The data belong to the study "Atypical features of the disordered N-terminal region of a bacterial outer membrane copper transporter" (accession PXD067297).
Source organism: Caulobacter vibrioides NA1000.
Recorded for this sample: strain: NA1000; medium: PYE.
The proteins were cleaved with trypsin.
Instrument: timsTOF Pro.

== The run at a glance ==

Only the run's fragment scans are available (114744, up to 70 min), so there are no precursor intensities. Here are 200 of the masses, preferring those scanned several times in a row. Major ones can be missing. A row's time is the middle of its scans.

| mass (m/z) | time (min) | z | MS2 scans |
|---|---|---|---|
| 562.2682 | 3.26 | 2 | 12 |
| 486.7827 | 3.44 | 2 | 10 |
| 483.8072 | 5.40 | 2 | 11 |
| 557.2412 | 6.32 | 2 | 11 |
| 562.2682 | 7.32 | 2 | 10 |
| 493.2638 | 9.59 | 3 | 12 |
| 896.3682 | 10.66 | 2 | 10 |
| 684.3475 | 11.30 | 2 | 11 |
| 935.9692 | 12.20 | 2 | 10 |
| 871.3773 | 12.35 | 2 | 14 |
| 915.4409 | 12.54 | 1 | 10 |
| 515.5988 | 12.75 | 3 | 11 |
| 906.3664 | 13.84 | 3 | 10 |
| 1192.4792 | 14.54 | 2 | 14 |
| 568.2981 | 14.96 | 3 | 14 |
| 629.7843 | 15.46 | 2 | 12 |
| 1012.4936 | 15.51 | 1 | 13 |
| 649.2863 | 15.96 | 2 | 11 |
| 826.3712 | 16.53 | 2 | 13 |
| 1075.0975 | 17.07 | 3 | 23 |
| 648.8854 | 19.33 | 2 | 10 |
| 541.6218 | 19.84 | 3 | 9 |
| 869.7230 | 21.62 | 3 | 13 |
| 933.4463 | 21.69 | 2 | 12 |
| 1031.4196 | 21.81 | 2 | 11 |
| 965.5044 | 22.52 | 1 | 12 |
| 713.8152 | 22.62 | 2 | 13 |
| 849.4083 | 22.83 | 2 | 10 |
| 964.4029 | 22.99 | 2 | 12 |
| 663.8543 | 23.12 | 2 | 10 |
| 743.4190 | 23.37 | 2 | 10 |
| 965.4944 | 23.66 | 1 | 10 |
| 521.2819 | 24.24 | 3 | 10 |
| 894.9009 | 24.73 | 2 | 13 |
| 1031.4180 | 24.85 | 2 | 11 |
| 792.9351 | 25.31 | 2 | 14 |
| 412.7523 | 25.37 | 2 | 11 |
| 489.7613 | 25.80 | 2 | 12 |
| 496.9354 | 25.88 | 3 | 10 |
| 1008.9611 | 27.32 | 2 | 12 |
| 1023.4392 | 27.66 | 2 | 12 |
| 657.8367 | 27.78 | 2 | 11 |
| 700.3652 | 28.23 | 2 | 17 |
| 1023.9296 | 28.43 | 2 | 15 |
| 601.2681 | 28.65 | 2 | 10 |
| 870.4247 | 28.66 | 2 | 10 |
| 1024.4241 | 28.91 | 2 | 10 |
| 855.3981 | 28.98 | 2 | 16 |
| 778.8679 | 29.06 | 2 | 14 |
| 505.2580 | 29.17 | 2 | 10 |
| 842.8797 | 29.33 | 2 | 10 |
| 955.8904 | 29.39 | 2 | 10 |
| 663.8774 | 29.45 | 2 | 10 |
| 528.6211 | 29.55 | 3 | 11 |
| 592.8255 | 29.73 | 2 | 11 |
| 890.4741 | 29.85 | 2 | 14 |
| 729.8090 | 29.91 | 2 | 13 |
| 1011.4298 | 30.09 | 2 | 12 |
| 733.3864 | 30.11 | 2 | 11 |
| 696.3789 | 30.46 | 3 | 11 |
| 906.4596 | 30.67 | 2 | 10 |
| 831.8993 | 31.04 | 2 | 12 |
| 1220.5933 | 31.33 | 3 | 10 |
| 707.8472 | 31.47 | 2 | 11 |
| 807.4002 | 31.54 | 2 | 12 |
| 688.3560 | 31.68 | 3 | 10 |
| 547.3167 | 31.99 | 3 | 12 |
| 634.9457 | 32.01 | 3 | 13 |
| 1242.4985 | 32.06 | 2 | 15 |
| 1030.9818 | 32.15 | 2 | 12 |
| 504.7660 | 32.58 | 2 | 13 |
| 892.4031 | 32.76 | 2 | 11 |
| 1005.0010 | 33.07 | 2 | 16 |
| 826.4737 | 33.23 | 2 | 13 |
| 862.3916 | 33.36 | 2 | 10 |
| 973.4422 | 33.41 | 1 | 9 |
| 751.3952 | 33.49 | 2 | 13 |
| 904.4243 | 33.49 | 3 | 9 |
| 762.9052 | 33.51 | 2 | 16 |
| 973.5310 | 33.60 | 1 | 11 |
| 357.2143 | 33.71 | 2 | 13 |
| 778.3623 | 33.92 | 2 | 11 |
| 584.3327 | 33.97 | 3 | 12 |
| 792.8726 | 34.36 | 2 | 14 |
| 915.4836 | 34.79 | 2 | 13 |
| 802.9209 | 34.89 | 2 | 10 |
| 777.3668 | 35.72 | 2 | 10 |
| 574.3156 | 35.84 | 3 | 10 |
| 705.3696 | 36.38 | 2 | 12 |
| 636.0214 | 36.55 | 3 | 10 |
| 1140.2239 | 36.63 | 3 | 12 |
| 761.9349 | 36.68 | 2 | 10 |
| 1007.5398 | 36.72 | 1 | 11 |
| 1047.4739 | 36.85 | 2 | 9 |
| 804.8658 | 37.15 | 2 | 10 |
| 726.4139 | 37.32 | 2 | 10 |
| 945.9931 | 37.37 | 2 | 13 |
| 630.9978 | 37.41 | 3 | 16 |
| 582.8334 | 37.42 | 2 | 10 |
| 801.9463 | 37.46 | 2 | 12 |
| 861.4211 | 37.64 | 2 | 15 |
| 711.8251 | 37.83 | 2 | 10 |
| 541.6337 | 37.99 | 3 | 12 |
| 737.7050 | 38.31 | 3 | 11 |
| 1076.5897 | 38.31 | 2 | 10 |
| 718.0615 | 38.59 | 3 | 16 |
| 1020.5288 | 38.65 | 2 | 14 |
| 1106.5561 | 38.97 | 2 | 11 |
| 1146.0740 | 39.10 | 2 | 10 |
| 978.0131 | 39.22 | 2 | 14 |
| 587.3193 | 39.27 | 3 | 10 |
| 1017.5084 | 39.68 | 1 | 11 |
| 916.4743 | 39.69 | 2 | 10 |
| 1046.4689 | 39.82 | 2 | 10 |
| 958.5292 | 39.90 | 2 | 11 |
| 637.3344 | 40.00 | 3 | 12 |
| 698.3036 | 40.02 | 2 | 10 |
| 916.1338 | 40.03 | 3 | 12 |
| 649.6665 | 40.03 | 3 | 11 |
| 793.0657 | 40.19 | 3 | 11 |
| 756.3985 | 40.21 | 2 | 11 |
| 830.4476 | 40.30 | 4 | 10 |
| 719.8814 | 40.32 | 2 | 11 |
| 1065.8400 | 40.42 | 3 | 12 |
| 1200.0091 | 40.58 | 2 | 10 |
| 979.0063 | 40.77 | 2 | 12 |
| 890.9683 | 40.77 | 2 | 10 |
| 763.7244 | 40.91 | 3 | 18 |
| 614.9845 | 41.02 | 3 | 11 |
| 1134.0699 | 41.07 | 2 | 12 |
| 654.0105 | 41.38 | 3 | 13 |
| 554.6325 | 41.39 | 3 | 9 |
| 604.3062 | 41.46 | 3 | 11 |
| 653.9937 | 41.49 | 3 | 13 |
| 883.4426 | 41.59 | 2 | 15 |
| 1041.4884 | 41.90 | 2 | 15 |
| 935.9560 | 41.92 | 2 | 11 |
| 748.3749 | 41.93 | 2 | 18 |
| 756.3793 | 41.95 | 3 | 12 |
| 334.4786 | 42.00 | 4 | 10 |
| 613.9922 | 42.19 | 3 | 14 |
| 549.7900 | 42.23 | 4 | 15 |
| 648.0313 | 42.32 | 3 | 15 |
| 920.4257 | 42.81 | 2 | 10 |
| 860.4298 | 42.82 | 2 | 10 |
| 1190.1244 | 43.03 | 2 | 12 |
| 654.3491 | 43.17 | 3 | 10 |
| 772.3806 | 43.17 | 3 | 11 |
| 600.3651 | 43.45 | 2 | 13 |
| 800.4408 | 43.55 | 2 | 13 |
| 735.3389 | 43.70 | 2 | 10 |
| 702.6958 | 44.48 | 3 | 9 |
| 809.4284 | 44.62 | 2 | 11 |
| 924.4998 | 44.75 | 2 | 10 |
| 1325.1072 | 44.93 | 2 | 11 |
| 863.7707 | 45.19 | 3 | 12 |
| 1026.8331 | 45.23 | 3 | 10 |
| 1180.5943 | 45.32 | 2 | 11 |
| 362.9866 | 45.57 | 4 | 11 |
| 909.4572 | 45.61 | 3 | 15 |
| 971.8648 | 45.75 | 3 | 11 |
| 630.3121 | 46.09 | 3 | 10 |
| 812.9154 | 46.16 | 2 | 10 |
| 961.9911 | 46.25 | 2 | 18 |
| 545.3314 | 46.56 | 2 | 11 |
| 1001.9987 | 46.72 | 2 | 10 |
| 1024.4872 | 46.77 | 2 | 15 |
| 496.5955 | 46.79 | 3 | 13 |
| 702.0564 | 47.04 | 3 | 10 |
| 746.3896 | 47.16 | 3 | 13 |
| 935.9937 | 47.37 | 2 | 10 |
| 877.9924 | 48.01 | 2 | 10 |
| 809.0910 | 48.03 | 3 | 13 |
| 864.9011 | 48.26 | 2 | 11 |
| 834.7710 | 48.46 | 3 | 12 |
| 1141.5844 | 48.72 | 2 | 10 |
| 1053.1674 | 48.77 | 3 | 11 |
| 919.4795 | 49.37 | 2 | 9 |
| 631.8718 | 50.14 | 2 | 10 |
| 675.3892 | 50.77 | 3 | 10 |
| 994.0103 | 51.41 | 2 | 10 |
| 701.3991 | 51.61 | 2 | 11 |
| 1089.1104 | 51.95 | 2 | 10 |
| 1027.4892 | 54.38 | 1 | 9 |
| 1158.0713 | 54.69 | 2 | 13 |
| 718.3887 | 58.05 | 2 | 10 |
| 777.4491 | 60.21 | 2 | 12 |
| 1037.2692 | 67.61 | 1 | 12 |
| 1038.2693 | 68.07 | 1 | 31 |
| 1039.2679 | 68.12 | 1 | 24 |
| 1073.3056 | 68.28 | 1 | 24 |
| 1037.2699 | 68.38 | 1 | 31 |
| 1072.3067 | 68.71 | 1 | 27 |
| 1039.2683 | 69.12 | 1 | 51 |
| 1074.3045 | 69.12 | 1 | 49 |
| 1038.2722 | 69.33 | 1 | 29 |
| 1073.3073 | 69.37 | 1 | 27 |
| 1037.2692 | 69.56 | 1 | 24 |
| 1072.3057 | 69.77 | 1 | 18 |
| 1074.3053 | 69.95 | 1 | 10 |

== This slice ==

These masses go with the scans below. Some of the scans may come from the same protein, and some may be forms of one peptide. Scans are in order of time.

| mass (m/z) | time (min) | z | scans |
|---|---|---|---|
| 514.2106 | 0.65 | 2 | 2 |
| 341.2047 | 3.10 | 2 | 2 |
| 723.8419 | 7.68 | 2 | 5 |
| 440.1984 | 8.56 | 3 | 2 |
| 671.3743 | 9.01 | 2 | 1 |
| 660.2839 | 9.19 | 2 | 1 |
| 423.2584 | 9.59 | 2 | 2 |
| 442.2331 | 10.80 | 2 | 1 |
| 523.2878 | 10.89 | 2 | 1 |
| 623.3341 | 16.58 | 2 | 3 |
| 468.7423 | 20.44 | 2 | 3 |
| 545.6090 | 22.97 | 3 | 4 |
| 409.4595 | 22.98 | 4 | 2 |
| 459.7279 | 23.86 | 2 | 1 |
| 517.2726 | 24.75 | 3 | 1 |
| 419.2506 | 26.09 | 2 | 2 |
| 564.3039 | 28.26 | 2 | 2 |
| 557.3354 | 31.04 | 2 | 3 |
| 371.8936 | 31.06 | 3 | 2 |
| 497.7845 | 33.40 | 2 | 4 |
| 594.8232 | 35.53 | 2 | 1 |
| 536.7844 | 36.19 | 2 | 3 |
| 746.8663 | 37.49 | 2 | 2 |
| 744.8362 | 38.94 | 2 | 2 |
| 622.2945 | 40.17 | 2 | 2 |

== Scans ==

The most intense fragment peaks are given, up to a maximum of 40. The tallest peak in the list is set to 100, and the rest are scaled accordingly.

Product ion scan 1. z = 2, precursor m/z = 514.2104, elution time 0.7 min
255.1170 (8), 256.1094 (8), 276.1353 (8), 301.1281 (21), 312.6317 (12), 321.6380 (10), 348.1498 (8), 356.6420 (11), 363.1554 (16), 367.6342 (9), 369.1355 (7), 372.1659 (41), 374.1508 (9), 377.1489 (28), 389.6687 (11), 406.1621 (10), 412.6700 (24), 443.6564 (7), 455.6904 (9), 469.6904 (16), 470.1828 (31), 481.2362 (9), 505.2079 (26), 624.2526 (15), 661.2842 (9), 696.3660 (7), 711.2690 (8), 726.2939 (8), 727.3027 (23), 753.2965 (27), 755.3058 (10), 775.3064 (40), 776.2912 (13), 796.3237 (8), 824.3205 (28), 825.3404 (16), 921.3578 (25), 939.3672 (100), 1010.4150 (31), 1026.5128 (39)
Candidates:
1) YHAHDEANA 90%
Fragment assignments:
y(7)	727.3027
b(2)	301.1281
b(3)	372.1659
b(4)²⁺	255.1170
b(5)	624.2526
b(5)²⁺	312.6317
b(6)	753.2965
b(6)²⁺	377.1489
b(7)	824.3205
b(7)²⁺	412.6700
b(8)²⁺	469.6904
b(8)-NH3	921.3578
p-H2O²⁺	505.2079

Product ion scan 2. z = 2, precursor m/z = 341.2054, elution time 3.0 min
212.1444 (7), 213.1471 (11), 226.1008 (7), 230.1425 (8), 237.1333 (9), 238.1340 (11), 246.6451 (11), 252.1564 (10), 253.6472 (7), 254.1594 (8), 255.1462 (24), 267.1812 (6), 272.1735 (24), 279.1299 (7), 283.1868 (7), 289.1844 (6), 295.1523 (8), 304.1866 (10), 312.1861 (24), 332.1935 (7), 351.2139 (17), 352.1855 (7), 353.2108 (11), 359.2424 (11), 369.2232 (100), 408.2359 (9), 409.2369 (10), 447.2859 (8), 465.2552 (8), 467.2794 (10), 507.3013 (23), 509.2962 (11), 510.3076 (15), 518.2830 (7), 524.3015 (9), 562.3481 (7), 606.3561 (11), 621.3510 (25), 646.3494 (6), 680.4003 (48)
Candidates: no reliable match

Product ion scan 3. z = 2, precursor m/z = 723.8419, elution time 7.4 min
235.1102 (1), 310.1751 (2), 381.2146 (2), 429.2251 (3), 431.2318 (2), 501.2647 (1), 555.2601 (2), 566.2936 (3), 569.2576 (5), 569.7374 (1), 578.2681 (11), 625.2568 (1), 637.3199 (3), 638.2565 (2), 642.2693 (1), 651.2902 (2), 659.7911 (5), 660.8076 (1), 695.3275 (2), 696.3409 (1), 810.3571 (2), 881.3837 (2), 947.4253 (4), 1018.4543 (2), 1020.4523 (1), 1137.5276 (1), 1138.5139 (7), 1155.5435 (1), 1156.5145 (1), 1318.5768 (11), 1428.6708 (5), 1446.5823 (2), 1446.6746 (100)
Candidates:
1) KYHAHDEANAYK 99%
Fragment assignments:
y(2)	310.1751
y(3)	381.2146
y(5)	566.2936
y(6)	695.3275
y(7)	810.3571
y(8)	947.4253
y(9)	1018.4543
y(10)²⁺	578.2681
y(11)	1318.5768
y(11)²⁺	659.7911
b(3)	429.2251
b(5)	637.3199
b(7)	881.3837
b(10)	1137.5276
b(10)²⁺	569.2576
y(10)-NH3	1138.5139
y(11)-NH3²⁺	651.2902
b(11)-NH3²⁺	642.2693
p	1446.6746

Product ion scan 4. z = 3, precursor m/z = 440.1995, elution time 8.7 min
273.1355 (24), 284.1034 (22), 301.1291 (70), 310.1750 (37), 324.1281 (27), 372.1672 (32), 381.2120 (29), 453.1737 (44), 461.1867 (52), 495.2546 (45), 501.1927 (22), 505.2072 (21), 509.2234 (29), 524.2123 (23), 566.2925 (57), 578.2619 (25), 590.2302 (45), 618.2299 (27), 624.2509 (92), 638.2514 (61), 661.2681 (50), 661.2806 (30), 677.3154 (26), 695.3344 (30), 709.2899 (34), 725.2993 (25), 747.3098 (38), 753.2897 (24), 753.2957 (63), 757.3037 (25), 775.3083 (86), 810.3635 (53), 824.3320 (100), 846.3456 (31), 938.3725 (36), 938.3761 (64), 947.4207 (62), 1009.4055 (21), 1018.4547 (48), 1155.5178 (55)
Compared with scan 3, this peptide measures about 128.09 Da lighter. Shared peaks include that scan's y(2), y(3), y(5), y(6), y(7), y(8), y(9) and y(10)²⁺. Shifted by that mass, divided by the ion's charge: scan 3's b(3) to 301.1291 (b(2) here), b(5) to 509.2234 (b(4) here), b(7) to 753.2957 (b(6) here), b(10)²⁺ to 505.2072 (b(9)²⁺ here).
Candidates:
1) YHAHDEANAYK 99%
Fragment assignments:
y(2)	310.1750
y(3)	381.2120
y(4)	495.2546
y(5)	566.2925
y(6)	695.3344
y(7)	810.3635
y(8)	947.4207
y(9)	1018.4547
y(10)	1155.5178
y(10)²⁺	578.2619
b(2)	301.1291
b(3)	372.1672
b(4)	509.2234
b(5)	624.2509
b(6)	753.2957
b(7)	824.3320
b(8)	938.3761
b(9)	1009.4055
b(9)²⁺	505.2072
y(6)-H2O	677.3154
a(2)	273.1355
a(6)	725.2993
int(AHD)	324.1281
int(AHDE)	453.1737
int(HAHD)	461.1867

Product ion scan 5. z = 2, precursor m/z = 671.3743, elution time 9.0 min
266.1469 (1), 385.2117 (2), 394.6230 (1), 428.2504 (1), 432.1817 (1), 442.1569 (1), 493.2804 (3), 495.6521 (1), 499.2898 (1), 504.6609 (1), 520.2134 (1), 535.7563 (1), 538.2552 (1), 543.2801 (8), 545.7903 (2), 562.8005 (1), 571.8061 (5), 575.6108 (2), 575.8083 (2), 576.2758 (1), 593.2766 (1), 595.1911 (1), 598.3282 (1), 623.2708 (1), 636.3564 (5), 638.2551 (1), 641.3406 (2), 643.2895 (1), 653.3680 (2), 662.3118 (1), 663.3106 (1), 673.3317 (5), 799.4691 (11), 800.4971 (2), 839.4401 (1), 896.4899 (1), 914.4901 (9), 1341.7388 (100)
Candidates:
1) AKEVDPAKPSATK 90%
Fragment assignments:
y(8)	799.4691
y(9)	914.4901
y(11)²⁺	571.8061
b(4)	428.2504
b(5)	543.2801
b(12)²⁺	598.3282
y(9)-H2O	896.4899
y(11)-H2O²⁺	562.8005
p	1341.7388

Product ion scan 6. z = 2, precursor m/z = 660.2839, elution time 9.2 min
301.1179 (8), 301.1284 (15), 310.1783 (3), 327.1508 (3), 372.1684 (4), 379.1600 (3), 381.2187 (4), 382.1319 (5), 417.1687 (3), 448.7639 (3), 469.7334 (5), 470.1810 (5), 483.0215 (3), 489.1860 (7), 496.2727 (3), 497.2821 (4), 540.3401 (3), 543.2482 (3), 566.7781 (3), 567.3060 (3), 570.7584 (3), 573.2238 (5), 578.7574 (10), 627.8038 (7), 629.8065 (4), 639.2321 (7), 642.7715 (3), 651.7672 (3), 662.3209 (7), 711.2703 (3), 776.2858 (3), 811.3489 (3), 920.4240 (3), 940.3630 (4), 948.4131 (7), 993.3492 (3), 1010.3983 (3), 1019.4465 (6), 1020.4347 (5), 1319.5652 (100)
Compared with scan 4, this peptide measures about 0.98 Da heavier. The peaks in common include that scan's b(2), b(3), y(2) and y(3). Moved by the same mass, divided by the ion's charge: scan 4's b(9) to 1010.3983, y(7) to 811.3489, y(8) to 948.4131, y(9) to 1019.4465, y(10)²⁺ to 578.7574.
Candidates:
1) YHAHDEAN(+0.98)AYK 95%
Fragment assignments:
y(2)	310.1783
y(3)	381.2187
y(7)	811.3489
y(8)	948.4131
y(9)	1019.4465
y(10)²⁺	578.7574
b(2)	301.1284
b(3)	372.1684
b(8)²⁺	470.1810
b(9)	1010.3983
p-NH3²⁺	651.7672
p	1319.5652

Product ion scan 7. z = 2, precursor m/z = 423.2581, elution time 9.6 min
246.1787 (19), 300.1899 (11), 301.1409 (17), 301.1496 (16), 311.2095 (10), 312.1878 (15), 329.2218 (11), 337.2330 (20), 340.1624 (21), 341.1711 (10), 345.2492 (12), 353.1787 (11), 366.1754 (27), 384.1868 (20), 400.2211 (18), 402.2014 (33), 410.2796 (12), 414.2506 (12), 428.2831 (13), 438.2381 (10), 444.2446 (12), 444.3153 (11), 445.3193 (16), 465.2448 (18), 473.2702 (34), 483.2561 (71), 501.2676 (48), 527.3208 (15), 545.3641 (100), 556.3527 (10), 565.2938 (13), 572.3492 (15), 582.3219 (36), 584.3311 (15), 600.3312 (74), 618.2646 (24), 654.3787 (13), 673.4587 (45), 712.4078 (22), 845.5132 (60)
Candidates:
1) GDKTVVVK 99%
Fragment assignments:
y(2)	246.1787
y(3)	345.2492
y(4)	444.3153
y(5)	545.3641
y(6)	673.4587
y(6)²⁺	337.2330
b(3)	301.1496
b(4)	402.2014
b(5)	501.2676
b(6)	600.3312
b(4)-H2O	384.1868
b(5)-H2O	483.2561
b(6)-H2O	582.3219
a(5)	473.2702
p-H2O²⁺	414.2506
int(TVV)	300.1899
int(KTVV)	428.2831
int(DKTV)	444.2446

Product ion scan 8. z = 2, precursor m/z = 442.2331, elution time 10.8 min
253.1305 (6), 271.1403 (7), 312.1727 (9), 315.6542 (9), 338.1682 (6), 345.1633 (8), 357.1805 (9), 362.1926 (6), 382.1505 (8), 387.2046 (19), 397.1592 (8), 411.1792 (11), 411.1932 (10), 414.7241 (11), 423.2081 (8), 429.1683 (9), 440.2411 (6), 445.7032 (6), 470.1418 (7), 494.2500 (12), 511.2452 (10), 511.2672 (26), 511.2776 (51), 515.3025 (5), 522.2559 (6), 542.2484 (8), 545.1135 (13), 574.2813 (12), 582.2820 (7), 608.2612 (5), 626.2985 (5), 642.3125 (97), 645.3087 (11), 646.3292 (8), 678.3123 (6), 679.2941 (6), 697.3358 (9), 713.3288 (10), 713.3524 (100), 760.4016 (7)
Candidates:
1) GLAMAHQR 98%
Fragment assignments:
y(3)	440.2411
y(4)	511.2776
y(5)	642.3125
y(6)	713.3524
y(6)²⁺	357.1805
y(3)-NH3	423.2081
y(4)-NH3	494.2500
int(LAMA)	387.2046
int(AMAH)	411.1792

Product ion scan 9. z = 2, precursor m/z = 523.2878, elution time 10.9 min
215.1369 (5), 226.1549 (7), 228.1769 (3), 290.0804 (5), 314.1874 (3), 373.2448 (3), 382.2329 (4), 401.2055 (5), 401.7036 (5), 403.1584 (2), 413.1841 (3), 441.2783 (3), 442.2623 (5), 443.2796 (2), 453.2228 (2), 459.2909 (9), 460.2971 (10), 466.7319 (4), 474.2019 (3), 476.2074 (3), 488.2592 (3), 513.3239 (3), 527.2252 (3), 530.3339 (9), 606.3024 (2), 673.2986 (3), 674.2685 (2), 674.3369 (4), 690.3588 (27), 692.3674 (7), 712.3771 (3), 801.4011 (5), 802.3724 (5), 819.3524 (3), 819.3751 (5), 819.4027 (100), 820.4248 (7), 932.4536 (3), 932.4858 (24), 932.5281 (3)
Candidates:
1) IIEC(+57.02)APKSK 99%
Fragment assignments:
y(4)	459.2909
y(5)	530.3339
y(6)	690.3588
y(7)	819.4027
y(8)	932.4858
y(4)-H2O	441.2783
y(4)-NH3	442.2623
y(7)-NH3	802.3724
int(PK)	226.1549
int(EC(+57.02))	290.0804
int(IEC(+57.02)A)	474.2019

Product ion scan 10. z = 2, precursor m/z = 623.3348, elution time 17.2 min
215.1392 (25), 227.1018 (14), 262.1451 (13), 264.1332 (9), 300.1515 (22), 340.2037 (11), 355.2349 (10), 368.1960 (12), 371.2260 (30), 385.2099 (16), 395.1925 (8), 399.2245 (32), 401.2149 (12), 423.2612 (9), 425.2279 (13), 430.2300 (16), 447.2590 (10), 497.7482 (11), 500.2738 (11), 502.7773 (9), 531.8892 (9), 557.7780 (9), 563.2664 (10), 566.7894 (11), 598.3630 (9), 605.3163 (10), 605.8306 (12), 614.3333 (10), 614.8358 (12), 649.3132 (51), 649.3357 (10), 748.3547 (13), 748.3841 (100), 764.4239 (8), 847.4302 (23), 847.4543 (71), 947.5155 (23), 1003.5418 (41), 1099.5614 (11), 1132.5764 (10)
Candidates:
1) LEGVVVSDKGDK 99%
Fragment assignments:
y(4)	447.2590
y(6)	649.3132
y(7)	748.3841
y(8)	847.4543
y(10)	1003.5418
y(11)	1132.5764
y(11)²⁺	566.7894
b(3)	300.1515
b(4)	399.2245
b(11)	1099.5614
y(4)-NH3	430.2300
a(2)	215.1392
a(4)	371.2260
p-H2O²⁺	614.3333
p-NH3²⁺	614.8358
int(GVVV)	355.2349
int(EGVV)	385.2099

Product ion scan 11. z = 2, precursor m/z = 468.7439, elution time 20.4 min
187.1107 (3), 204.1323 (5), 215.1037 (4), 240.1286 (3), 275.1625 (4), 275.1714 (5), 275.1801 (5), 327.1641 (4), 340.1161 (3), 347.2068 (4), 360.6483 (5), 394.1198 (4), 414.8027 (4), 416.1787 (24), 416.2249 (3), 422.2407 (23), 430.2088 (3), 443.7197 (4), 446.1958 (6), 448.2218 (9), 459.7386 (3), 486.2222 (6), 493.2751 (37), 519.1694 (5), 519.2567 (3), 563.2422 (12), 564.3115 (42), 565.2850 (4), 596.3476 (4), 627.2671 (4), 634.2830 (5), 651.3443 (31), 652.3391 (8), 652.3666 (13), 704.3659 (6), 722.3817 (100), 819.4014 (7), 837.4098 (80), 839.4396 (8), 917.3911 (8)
Candidates:
1) VDASAAFAGK 99%
Fragment assignments:
y(2)	204.1323
y(3)	275.1714
y(4)	422.2407
y(5)	493.2751
y(6)	564.3115
y(7)	651.3443
y(8)	722.3817
y(9)	837.4098
b(2)	215.1037
y(8)-H2O	704.3659
y(9)-H2O	819.4014
a(2)	187.1107
p-H2O²⁺	459.7386

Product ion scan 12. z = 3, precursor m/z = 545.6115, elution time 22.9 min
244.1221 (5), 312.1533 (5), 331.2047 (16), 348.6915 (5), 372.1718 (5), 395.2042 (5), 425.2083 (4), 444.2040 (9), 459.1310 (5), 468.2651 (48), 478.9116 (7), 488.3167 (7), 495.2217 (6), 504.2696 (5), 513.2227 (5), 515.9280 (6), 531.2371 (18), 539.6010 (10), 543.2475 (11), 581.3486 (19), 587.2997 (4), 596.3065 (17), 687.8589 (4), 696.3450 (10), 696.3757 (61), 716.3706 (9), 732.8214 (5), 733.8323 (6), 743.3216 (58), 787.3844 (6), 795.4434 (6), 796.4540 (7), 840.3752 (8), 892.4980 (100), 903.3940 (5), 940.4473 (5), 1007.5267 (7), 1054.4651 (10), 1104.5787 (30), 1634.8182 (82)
Candidates:
1) AEDKSPDPVDIHVGR 99%
Fragment assignments:
y(3)	331.2047
y(4)	468.2651
y(5)	581.3486
y(6)	696.3757
y(6)²⁺	348.6915
y(7)	795.4434
y(8)	892.4980
y(9)	1007.5267
y(9)²⁺	504.2696
y(10)	1104.5787
y(11)²⁺	596.3065
y(13)³⁺	478.9116
b(4)	444.2040
b(5)	531.2371
b(7)	743.3216
b(8)	840.3752
b(10)	1054.4651
y(11)-H2O²⁺	587.2997
b(5)-H2O	513.2227
p-H2O³⁺	539.6010
int(DPV)	312.1533

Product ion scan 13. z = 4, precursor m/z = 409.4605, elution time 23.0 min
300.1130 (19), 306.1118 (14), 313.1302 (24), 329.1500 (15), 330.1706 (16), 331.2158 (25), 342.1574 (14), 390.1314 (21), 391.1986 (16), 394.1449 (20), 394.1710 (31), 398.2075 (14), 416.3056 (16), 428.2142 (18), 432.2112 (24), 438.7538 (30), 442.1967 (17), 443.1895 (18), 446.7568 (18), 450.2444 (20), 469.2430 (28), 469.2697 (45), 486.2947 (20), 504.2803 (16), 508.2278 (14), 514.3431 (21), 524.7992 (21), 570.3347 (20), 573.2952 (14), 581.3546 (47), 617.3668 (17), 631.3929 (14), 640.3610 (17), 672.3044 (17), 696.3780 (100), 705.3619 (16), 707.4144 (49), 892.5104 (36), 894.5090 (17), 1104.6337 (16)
The same neutral mass as scan 12, in a different charge state and at about the same time. Recurring here: scan 12's y(5), y(6) and y(8).
Candidates:
1) AEDKSPDPVDIHVGR 60%
2) another sequence or form 40%
Fragment assignments:
y(5)	581.3546
y(6)	696.3780
y(8)	892.5104
y(8)²⁺	446.7568
int(DKSP)	428.2142

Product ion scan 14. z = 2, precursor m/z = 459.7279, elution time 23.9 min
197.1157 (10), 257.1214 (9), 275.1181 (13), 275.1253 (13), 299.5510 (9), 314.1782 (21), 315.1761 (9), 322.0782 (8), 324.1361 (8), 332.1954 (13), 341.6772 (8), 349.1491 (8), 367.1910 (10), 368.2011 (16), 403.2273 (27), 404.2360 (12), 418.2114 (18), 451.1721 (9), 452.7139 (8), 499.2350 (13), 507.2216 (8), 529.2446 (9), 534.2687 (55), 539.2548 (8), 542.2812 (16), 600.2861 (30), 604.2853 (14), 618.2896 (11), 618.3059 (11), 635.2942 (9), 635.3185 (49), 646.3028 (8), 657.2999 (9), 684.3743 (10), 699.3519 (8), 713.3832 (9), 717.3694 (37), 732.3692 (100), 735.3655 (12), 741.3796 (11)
Candidates:
1) WPTMAQGK 99%
Fragment assignments:
y(3)	332.1954
y(4)	403.2273
y(5)	534.2687
y(6)	635.3185
y(7)	732.3692
y(6)-NH3	618.2896
int(AQG)	257.1214
int(PTMAQ)	529.2446

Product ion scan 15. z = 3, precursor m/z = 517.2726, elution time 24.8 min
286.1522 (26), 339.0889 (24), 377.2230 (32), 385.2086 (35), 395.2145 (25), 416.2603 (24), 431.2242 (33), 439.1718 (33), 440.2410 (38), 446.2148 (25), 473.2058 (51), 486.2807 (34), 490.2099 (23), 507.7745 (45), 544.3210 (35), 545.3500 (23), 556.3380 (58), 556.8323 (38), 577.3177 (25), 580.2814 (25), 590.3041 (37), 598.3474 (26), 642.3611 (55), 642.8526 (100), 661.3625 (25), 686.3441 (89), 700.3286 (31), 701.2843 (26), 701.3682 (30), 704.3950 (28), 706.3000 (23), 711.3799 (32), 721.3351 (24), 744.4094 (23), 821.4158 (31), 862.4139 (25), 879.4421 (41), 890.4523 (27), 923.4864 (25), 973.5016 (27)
Candidates:
1) HEGDPALLGDTIRR 60%
2) another sequence or form 40%
Fragment assignments:
y(4)	545.3500
y(10)²⁺	556.3380
y(12)²⁺	642.3611
b(9)	890.4523

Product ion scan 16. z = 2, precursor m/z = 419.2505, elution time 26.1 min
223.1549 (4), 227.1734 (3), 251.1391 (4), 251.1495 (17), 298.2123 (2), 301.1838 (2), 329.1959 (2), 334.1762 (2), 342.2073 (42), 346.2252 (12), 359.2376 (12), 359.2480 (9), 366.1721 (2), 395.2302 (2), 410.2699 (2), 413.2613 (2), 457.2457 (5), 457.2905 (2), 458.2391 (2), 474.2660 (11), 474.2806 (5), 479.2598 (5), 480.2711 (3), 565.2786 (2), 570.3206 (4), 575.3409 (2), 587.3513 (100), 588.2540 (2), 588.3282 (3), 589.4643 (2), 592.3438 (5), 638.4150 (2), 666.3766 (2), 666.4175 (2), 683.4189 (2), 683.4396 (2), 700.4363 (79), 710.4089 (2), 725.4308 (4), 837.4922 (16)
Candidates:
1) HLLDLAR 99%
Fragment assignments:
y(3)	359.2376
y(4)	474.2660
y(5)	587.3513
y(6)	700.4363
b(2)	251.1495
b(4)	479.2598
b(5)	592.3438
y(5)-NH3	570.3206
b(3)-H2O	346.2252
a(2)	223.1549
p	837.4922
int(LL)	227.1734

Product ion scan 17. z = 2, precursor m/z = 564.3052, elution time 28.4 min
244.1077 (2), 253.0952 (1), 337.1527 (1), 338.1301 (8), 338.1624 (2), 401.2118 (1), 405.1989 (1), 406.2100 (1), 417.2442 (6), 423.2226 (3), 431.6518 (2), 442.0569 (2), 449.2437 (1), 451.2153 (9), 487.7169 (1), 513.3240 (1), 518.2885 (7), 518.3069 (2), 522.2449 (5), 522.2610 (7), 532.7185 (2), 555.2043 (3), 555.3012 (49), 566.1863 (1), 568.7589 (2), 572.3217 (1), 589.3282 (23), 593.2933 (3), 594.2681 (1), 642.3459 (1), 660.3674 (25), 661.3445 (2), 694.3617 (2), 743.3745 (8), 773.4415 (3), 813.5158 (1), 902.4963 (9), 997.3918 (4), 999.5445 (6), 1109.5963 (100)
Candidates:
1) QPELAATLER 99%
Fragment assignments:
y(3)	417.2442
y(4)	518.2885
y(5)	589.3282
y(6)	660.3674
y(7)	773.4415
y(8)	902.4963
y(9)	999.5445
y(6)-H2O	642.3459
b(3)-H2O	337.1527
b(3)-NH3	338.1301
b(4)-NH3	451.2153
b(5)-NH3	522.2610
b(6)-NH3	593.2933
p-H2O²⁺	555.3012

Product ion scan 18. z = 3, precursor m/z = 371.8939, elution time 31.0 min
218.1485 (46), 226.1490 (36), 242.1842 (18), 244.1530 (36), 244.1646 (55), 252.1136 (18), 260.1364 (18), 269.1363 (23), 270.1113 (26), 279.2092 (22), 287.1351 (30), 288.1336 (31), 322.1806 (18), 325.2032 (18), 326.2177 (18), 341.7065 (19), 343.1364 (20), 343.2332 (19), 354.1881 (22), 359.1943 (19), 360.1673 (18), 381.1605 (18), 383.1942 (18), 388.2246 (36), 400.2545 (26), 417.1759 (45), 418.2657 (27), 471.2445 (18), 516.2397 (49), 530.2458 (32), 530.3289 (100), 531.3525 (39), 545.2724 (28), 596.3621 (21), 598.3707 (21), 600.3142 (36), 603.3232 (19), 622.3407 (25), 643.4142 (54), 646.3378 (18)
Candidates:
1) LKTWEVLPK 85%
2) another sequence or form 15%
Fragment assignments:
y(2)	244.1646
b(2)	242.1842
b(3)	343.2332

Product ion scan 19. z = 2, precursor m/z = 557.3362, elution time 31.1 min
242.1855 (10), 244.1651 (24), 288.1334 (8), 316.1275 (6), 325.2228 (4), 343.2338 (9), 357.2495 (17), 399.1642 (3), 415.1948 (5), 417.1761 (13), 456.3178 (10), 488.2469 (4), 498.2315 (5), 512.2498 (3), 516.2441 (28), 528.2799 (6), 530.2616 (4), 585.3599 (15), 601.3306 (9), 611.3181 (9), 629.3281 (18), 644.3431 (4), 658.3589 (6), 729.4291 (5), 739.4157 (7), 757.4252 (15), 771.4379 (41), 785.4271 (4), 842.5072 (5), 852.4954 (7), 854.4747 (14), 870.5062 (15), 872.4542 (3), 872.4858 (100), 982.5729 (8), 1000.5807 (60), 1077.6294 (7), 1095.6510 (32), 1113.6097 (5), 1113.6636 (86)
The same neutral mass as scan 18, in a different charge state and at about the same time. Shared peaks include that scan's b(2), b(3) and y(2).
Candidates:
1) LKTWEVLPK 99%
Fragment assignments:
y(2)	244.1651
y(3)	357.2495
y(4)	456.3178
y(5)	585.3599
y(6)	771.4379
y(7)	872.4858
y(8)	1000.5807
b(2)	242.1855
b(3)	343.2338
b(5)	658.3589
b(6)	757.4252
b(7)	870.5062
y(7)-H2O	854.4747
y(8)-H2O	982.5729
b(3)-H2O	325.2228
b(6)-H2O	739.4157
b(7)-H2O	852.4954
a(6)	729.4291
a(7)	842.5072
p	1113.6636
int(TW)	288.1334
int(WE)	316.1275
int(TWE-H2O)	399.1642
int(WEV)	415.1948
int(TWE)	417.1761
int(TWEV)	516.2441
int(WEVL)	528.2799

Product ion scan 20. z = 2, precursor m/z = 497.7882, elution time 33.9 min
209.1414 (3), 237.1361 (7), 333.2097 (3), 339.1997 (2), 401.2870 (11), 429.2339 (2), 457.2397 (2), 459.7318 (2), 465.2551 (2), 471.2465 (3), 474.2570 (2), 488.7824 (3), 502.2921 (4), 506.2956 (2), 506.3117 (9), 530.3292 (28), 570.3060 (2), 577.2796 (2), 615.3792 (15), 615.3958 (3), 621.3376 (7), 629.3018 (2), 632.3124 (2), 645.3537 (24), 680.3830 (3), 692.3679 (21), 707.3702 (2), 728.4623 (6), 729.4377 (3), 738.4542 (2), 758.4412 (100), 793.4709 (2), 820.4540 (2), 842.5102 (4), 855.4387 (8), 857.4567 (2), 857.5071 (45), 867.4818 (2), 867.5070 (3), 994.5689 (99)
Candidates:
1) HVLDELLR 99%
Fragment assignments:
y(3)	401.2870
y(4)	530.3292
y(5)	645.3537
y(6)	758.4412
y(7)	857.5071
b(2)	237.1361
b(6)	707.3702
b(7)	820.4540
a(2)	209.1414
p-H2O²⁺	488.7824
p	994.5689
int(LDEL)	471.2465

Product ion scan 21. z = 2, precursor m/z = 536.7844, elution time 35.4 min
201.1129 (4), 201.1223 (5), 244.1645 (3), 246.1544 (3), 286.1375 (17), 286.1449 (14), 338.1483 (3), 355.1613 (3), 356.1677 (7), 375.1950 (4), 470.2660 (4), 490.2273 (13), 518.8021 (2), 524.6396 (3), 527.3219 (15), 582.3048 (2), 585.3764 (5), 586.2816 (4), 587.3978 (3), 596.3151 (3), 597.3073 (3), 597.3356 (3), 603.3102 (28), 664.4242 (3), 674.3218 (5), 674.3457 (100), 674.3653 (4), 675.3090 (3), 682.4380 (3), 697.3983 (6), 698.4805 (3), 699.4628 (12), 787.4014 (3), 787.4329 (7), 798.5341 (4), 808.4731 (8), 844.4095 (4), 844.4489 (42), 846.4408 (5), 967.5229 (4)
Candidates:
1) DLGIALDEAR 99%
Fragment assignments:
y(2)	246.1544
y(3)	375.1950
y(4)	490.2273
y(5)	603.3102
y(6)	674.3457
y(7)	787.4329
y(8)	844.4489
b(3)	286.1375
b(5)	470.2660
y(5)-NH3	586.2816
a(2)	201.1223

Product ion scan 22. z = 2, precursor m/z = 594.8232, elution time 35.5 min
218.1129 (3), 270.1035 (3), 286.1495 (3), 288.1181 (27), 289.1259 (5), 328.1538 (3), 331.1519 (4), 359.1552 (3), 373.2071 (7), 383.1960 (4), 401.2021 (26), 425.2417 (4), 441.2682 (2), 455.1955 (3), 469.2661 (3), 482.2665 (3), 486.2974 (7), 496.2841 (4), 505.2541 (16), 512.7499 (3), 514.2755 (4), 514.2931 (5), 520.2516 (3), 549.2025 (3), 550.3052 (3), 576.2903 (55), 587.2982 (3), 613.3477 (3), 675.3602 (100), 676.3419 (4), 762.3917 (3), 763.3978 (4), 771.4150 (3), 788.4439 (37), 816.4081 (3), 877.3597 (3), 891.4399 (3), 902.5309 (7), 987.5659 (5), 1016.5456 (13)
Candidates:
1) TADLIVAQMAR 99%
Fragment assignments:
y(4)	505.2541
y(5)	576.2903
y(6)	675.3602
y(7)	788.4439
y(9)	1016.5456
b(3)	288.1181
b(4)	401.2021
b(6)	613.3477
y(7)-NH3	771.4150
b(4)-H2O	383.1960
a(4)	373.2071
int(DLIV)	441.2682

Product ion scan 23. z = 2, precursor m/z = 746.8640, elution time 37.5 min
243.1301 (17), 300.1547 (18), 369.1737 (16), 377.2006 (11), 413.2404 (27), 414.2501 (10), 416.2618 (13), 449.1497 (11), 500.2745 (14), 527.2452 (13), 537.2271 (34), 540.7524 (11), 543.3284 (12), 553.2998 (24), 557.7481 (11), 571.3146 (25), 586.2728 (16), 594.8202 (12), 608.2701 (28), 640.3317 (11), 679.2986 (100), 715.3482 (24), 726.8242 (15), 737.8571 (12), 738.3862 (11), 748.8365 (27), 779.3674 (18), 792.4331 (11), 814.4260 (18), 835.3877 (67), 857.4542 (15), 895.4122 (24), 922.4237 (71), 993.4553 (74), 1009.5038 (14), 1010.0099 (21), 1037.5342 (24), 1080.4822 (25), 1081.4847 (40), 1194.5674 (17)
Candidates:
1) GLELSASGVAAC(+57.02)MAR 99%
Fragment assignments:
y(3)	377.2006
y(4)	537.2271
y(5)	608.2701
y(6)	679.2986
y(8)	835.3877
y(9)	922.4237
y(10)	993.4553
y(11)	1080.4822
y(11)²⁺	540.7524
b(3)	300.1547
b(4)	413.2404
b(5)	500.2745
b(6)	571.3146
b(8)	715.3482
b(9)	814.4260
b(6)-H2O	553.2998
b(7)-H2O	640.3317
p-H2O²⁺	737.8571

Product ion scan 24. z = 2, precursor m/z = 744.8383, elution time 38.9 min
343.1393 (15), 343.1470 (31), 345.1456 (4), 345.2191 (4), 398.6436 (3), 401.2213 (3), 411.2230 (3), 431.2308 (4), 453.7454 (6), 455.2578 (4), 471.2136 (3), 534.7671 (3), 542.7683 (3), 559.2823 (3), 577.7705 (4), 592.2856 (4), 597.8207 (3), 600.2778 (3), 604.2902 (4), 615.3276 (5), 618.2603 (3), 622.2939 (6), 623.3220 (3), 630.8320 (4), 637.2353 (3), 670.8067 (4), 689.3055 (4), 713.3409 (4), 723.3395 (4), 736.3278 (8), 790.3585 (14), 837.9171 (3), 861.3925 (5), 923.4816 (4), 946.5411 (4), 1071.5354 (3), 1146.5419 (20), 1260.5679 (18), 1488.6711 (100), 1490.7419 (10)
Candidates:
1) PMNPTSAWENWR 85%
2) another sequence or form 15%
Fragment assignments:
y(4)	604.2902
y(5)	790.3585
y(6)	861.3925
y(9)	1146.5419
y(10)	1260.5679
b(3)	343.1470
p-NH3²⁺	736.3278
p	1488.6711

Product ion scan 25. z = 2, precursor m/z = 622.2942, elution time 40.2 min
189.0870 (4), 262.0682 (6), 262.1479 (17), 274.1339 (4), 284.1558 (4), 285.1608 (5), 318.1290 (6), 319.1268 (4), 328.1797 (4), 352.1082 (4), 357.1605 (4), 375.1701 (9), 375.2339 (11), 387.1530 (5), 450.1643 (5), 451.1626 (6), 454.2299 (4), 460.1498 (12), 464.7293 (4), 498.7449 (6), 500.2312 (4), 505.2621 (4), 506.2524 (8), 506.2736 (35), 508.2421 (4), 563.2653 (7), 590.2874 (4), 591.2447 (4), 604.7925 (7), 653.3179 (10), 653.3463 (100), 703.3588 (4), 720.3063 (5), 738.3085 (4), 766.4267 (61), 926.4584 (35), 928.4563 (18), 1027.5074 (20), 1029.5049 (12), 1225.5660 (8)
Candidates:
1) SETC(+57.02)LFMLSR 99%
Fragment assignments:
y(2)	262.1479
y(3)	375.2339
y(4)	506.2736
y(5)	653.3463
y(6)	766.4267
y(7)	926.4584
y(8)	1027.5074
b(3)	318.1290
b(5)	591.2447
b(6)	738.3085
b(4)-H2O	460.1498
b(6)-H2O	720.3063
a(2)	189.0870
int(TC(+57.02)L-H2O)	357.1605
int(TC(+57.02)L)	375.1701

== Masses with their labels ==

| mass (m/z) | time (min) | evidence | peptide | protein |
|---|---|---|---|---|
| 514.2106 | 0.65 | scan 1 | YHAHDEANA | rpsQ |
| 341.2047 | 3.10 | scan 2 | unknown | - |
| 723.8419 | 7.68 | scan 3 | KYHAHDEANAYK | rpsQ |
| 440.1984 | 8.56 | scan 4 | YHAHDEANAYK | rpsQ |
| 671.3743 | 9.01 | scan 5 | AKEVDPAKPSATK | Glutathione hydrolase proenzyme (A0A0H3C2R7) |
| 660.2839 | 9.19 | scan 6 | YHAHDEAN(+0.98)AYK | rpsQ |
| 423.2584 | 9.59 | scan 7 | GDKTVVVK | rpsQ |
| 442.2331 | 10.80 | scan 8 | GLAMAHQR | Glutathione hydrolase proenzyme (A0A0H3C2R7) |
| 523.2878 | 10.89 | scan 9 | IIEC(+57.02)APKSK | rpsQ |
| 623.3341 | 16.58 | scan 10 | LEGVVVSDKGDK | rpsQ |
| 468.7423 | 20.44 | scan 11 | VDASAAFAGK | Methyltransferase (A0A0H3C502) |
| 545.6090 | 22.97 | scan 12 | AEDKSPDPVDIHVGR | HipB-family transcriptional regulator (A0A0H3CBD7) |
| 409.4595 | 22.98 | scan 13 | AEDKSPDPVDIHVGR (uncertain) | HipB-family transcriptional regulator (A0A0H3CBD7), if the peptide is right |
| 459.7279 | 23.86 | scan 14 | WPTMAQGK | 3-hydroxyisobutyrate dehydrogenase (A0A0H3C9X7) |
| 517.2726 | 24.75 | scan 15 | HEGDPALLGDTIRR (uncertain) | AraC-family transcriptional regulator (A0A0H3CCK2), if the peptide is right |
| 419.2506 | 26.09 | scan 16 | HLLDLAR | HipB-family transcriptional regulator (A0A0H3CBD7) |
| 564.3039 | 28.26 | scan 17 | QPELAATLER | Glutathione hydrolase proenzyme (A0A0H3C2R7) |
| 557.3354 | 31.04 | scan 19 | LKTWEVLPK | rpsQ |
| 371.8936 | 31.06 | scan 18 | LKTWEVLPK | rpsQ |
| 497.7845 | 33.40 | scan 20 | HVLDELLR | Methyltransferase (A0A0H3C502) |
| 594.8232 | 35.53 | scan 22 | TADLIVAQMAR | Glutathione hydrolase proenzyme (A0A0H3C2R7) |
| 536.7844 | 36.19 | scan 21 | DLGIALDEAR | 3-hydroxyisobutyrate dehydrogenase (A0A0H3C9X7) |
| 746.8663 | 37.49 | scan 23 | GLELSASGVAAC(+57.02)MAR | Methyltransferase (A0A0H3C502) |
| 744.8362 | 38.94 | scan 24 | PMNPTSAWENWR | Methyltransferase (A0A0H3C502) |
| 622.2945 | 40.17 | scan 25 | SETC(+57.02)LFMLSR | Methyltransferase (A0A0H3C502) |

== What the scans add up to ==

- Scans 1, 3, 4, 6, 7, 9, 10, 18 and 19: 7 peptides of Small ribosomal subunit protein uS17 (rpsQ, B8H4E3). These scans cover residues 6-22, 41-52 and 59-76 of its 79 residues.
- Scans 5, 8, 17 and 22: 4 peptides of Glutathione hydrolase proenzyme (CCNA_00103, A0A0H3C2R7). These scans cover residues 142-149, 208-217, 231-241 and 352-364 of its 565 residues.
- Scans 11, 20, 23, 24 and 25: 5 peptides of Methyltransferase (CCNA_00558, A0A0H3C502). These scans cover residues 46-60, 98-105, 167-176 and 181-202 of its 221 residues.
- Scans 12 and 16: 2 peptides of HipB-family transcriptional regulator (CCNA_02755, A0A0H3CBD7). These scans cover residues 2-16 and 120-126 of its 132 residues. Scan 13 may belong here too.
- Scans 14 and 21: 2 peptides of 3-hydroxyisobutyrate dehydrogenase (CCNA_01645, A0A0H3C9X7). These scans cover residues 217-224 and 237-246 of its 286 residues.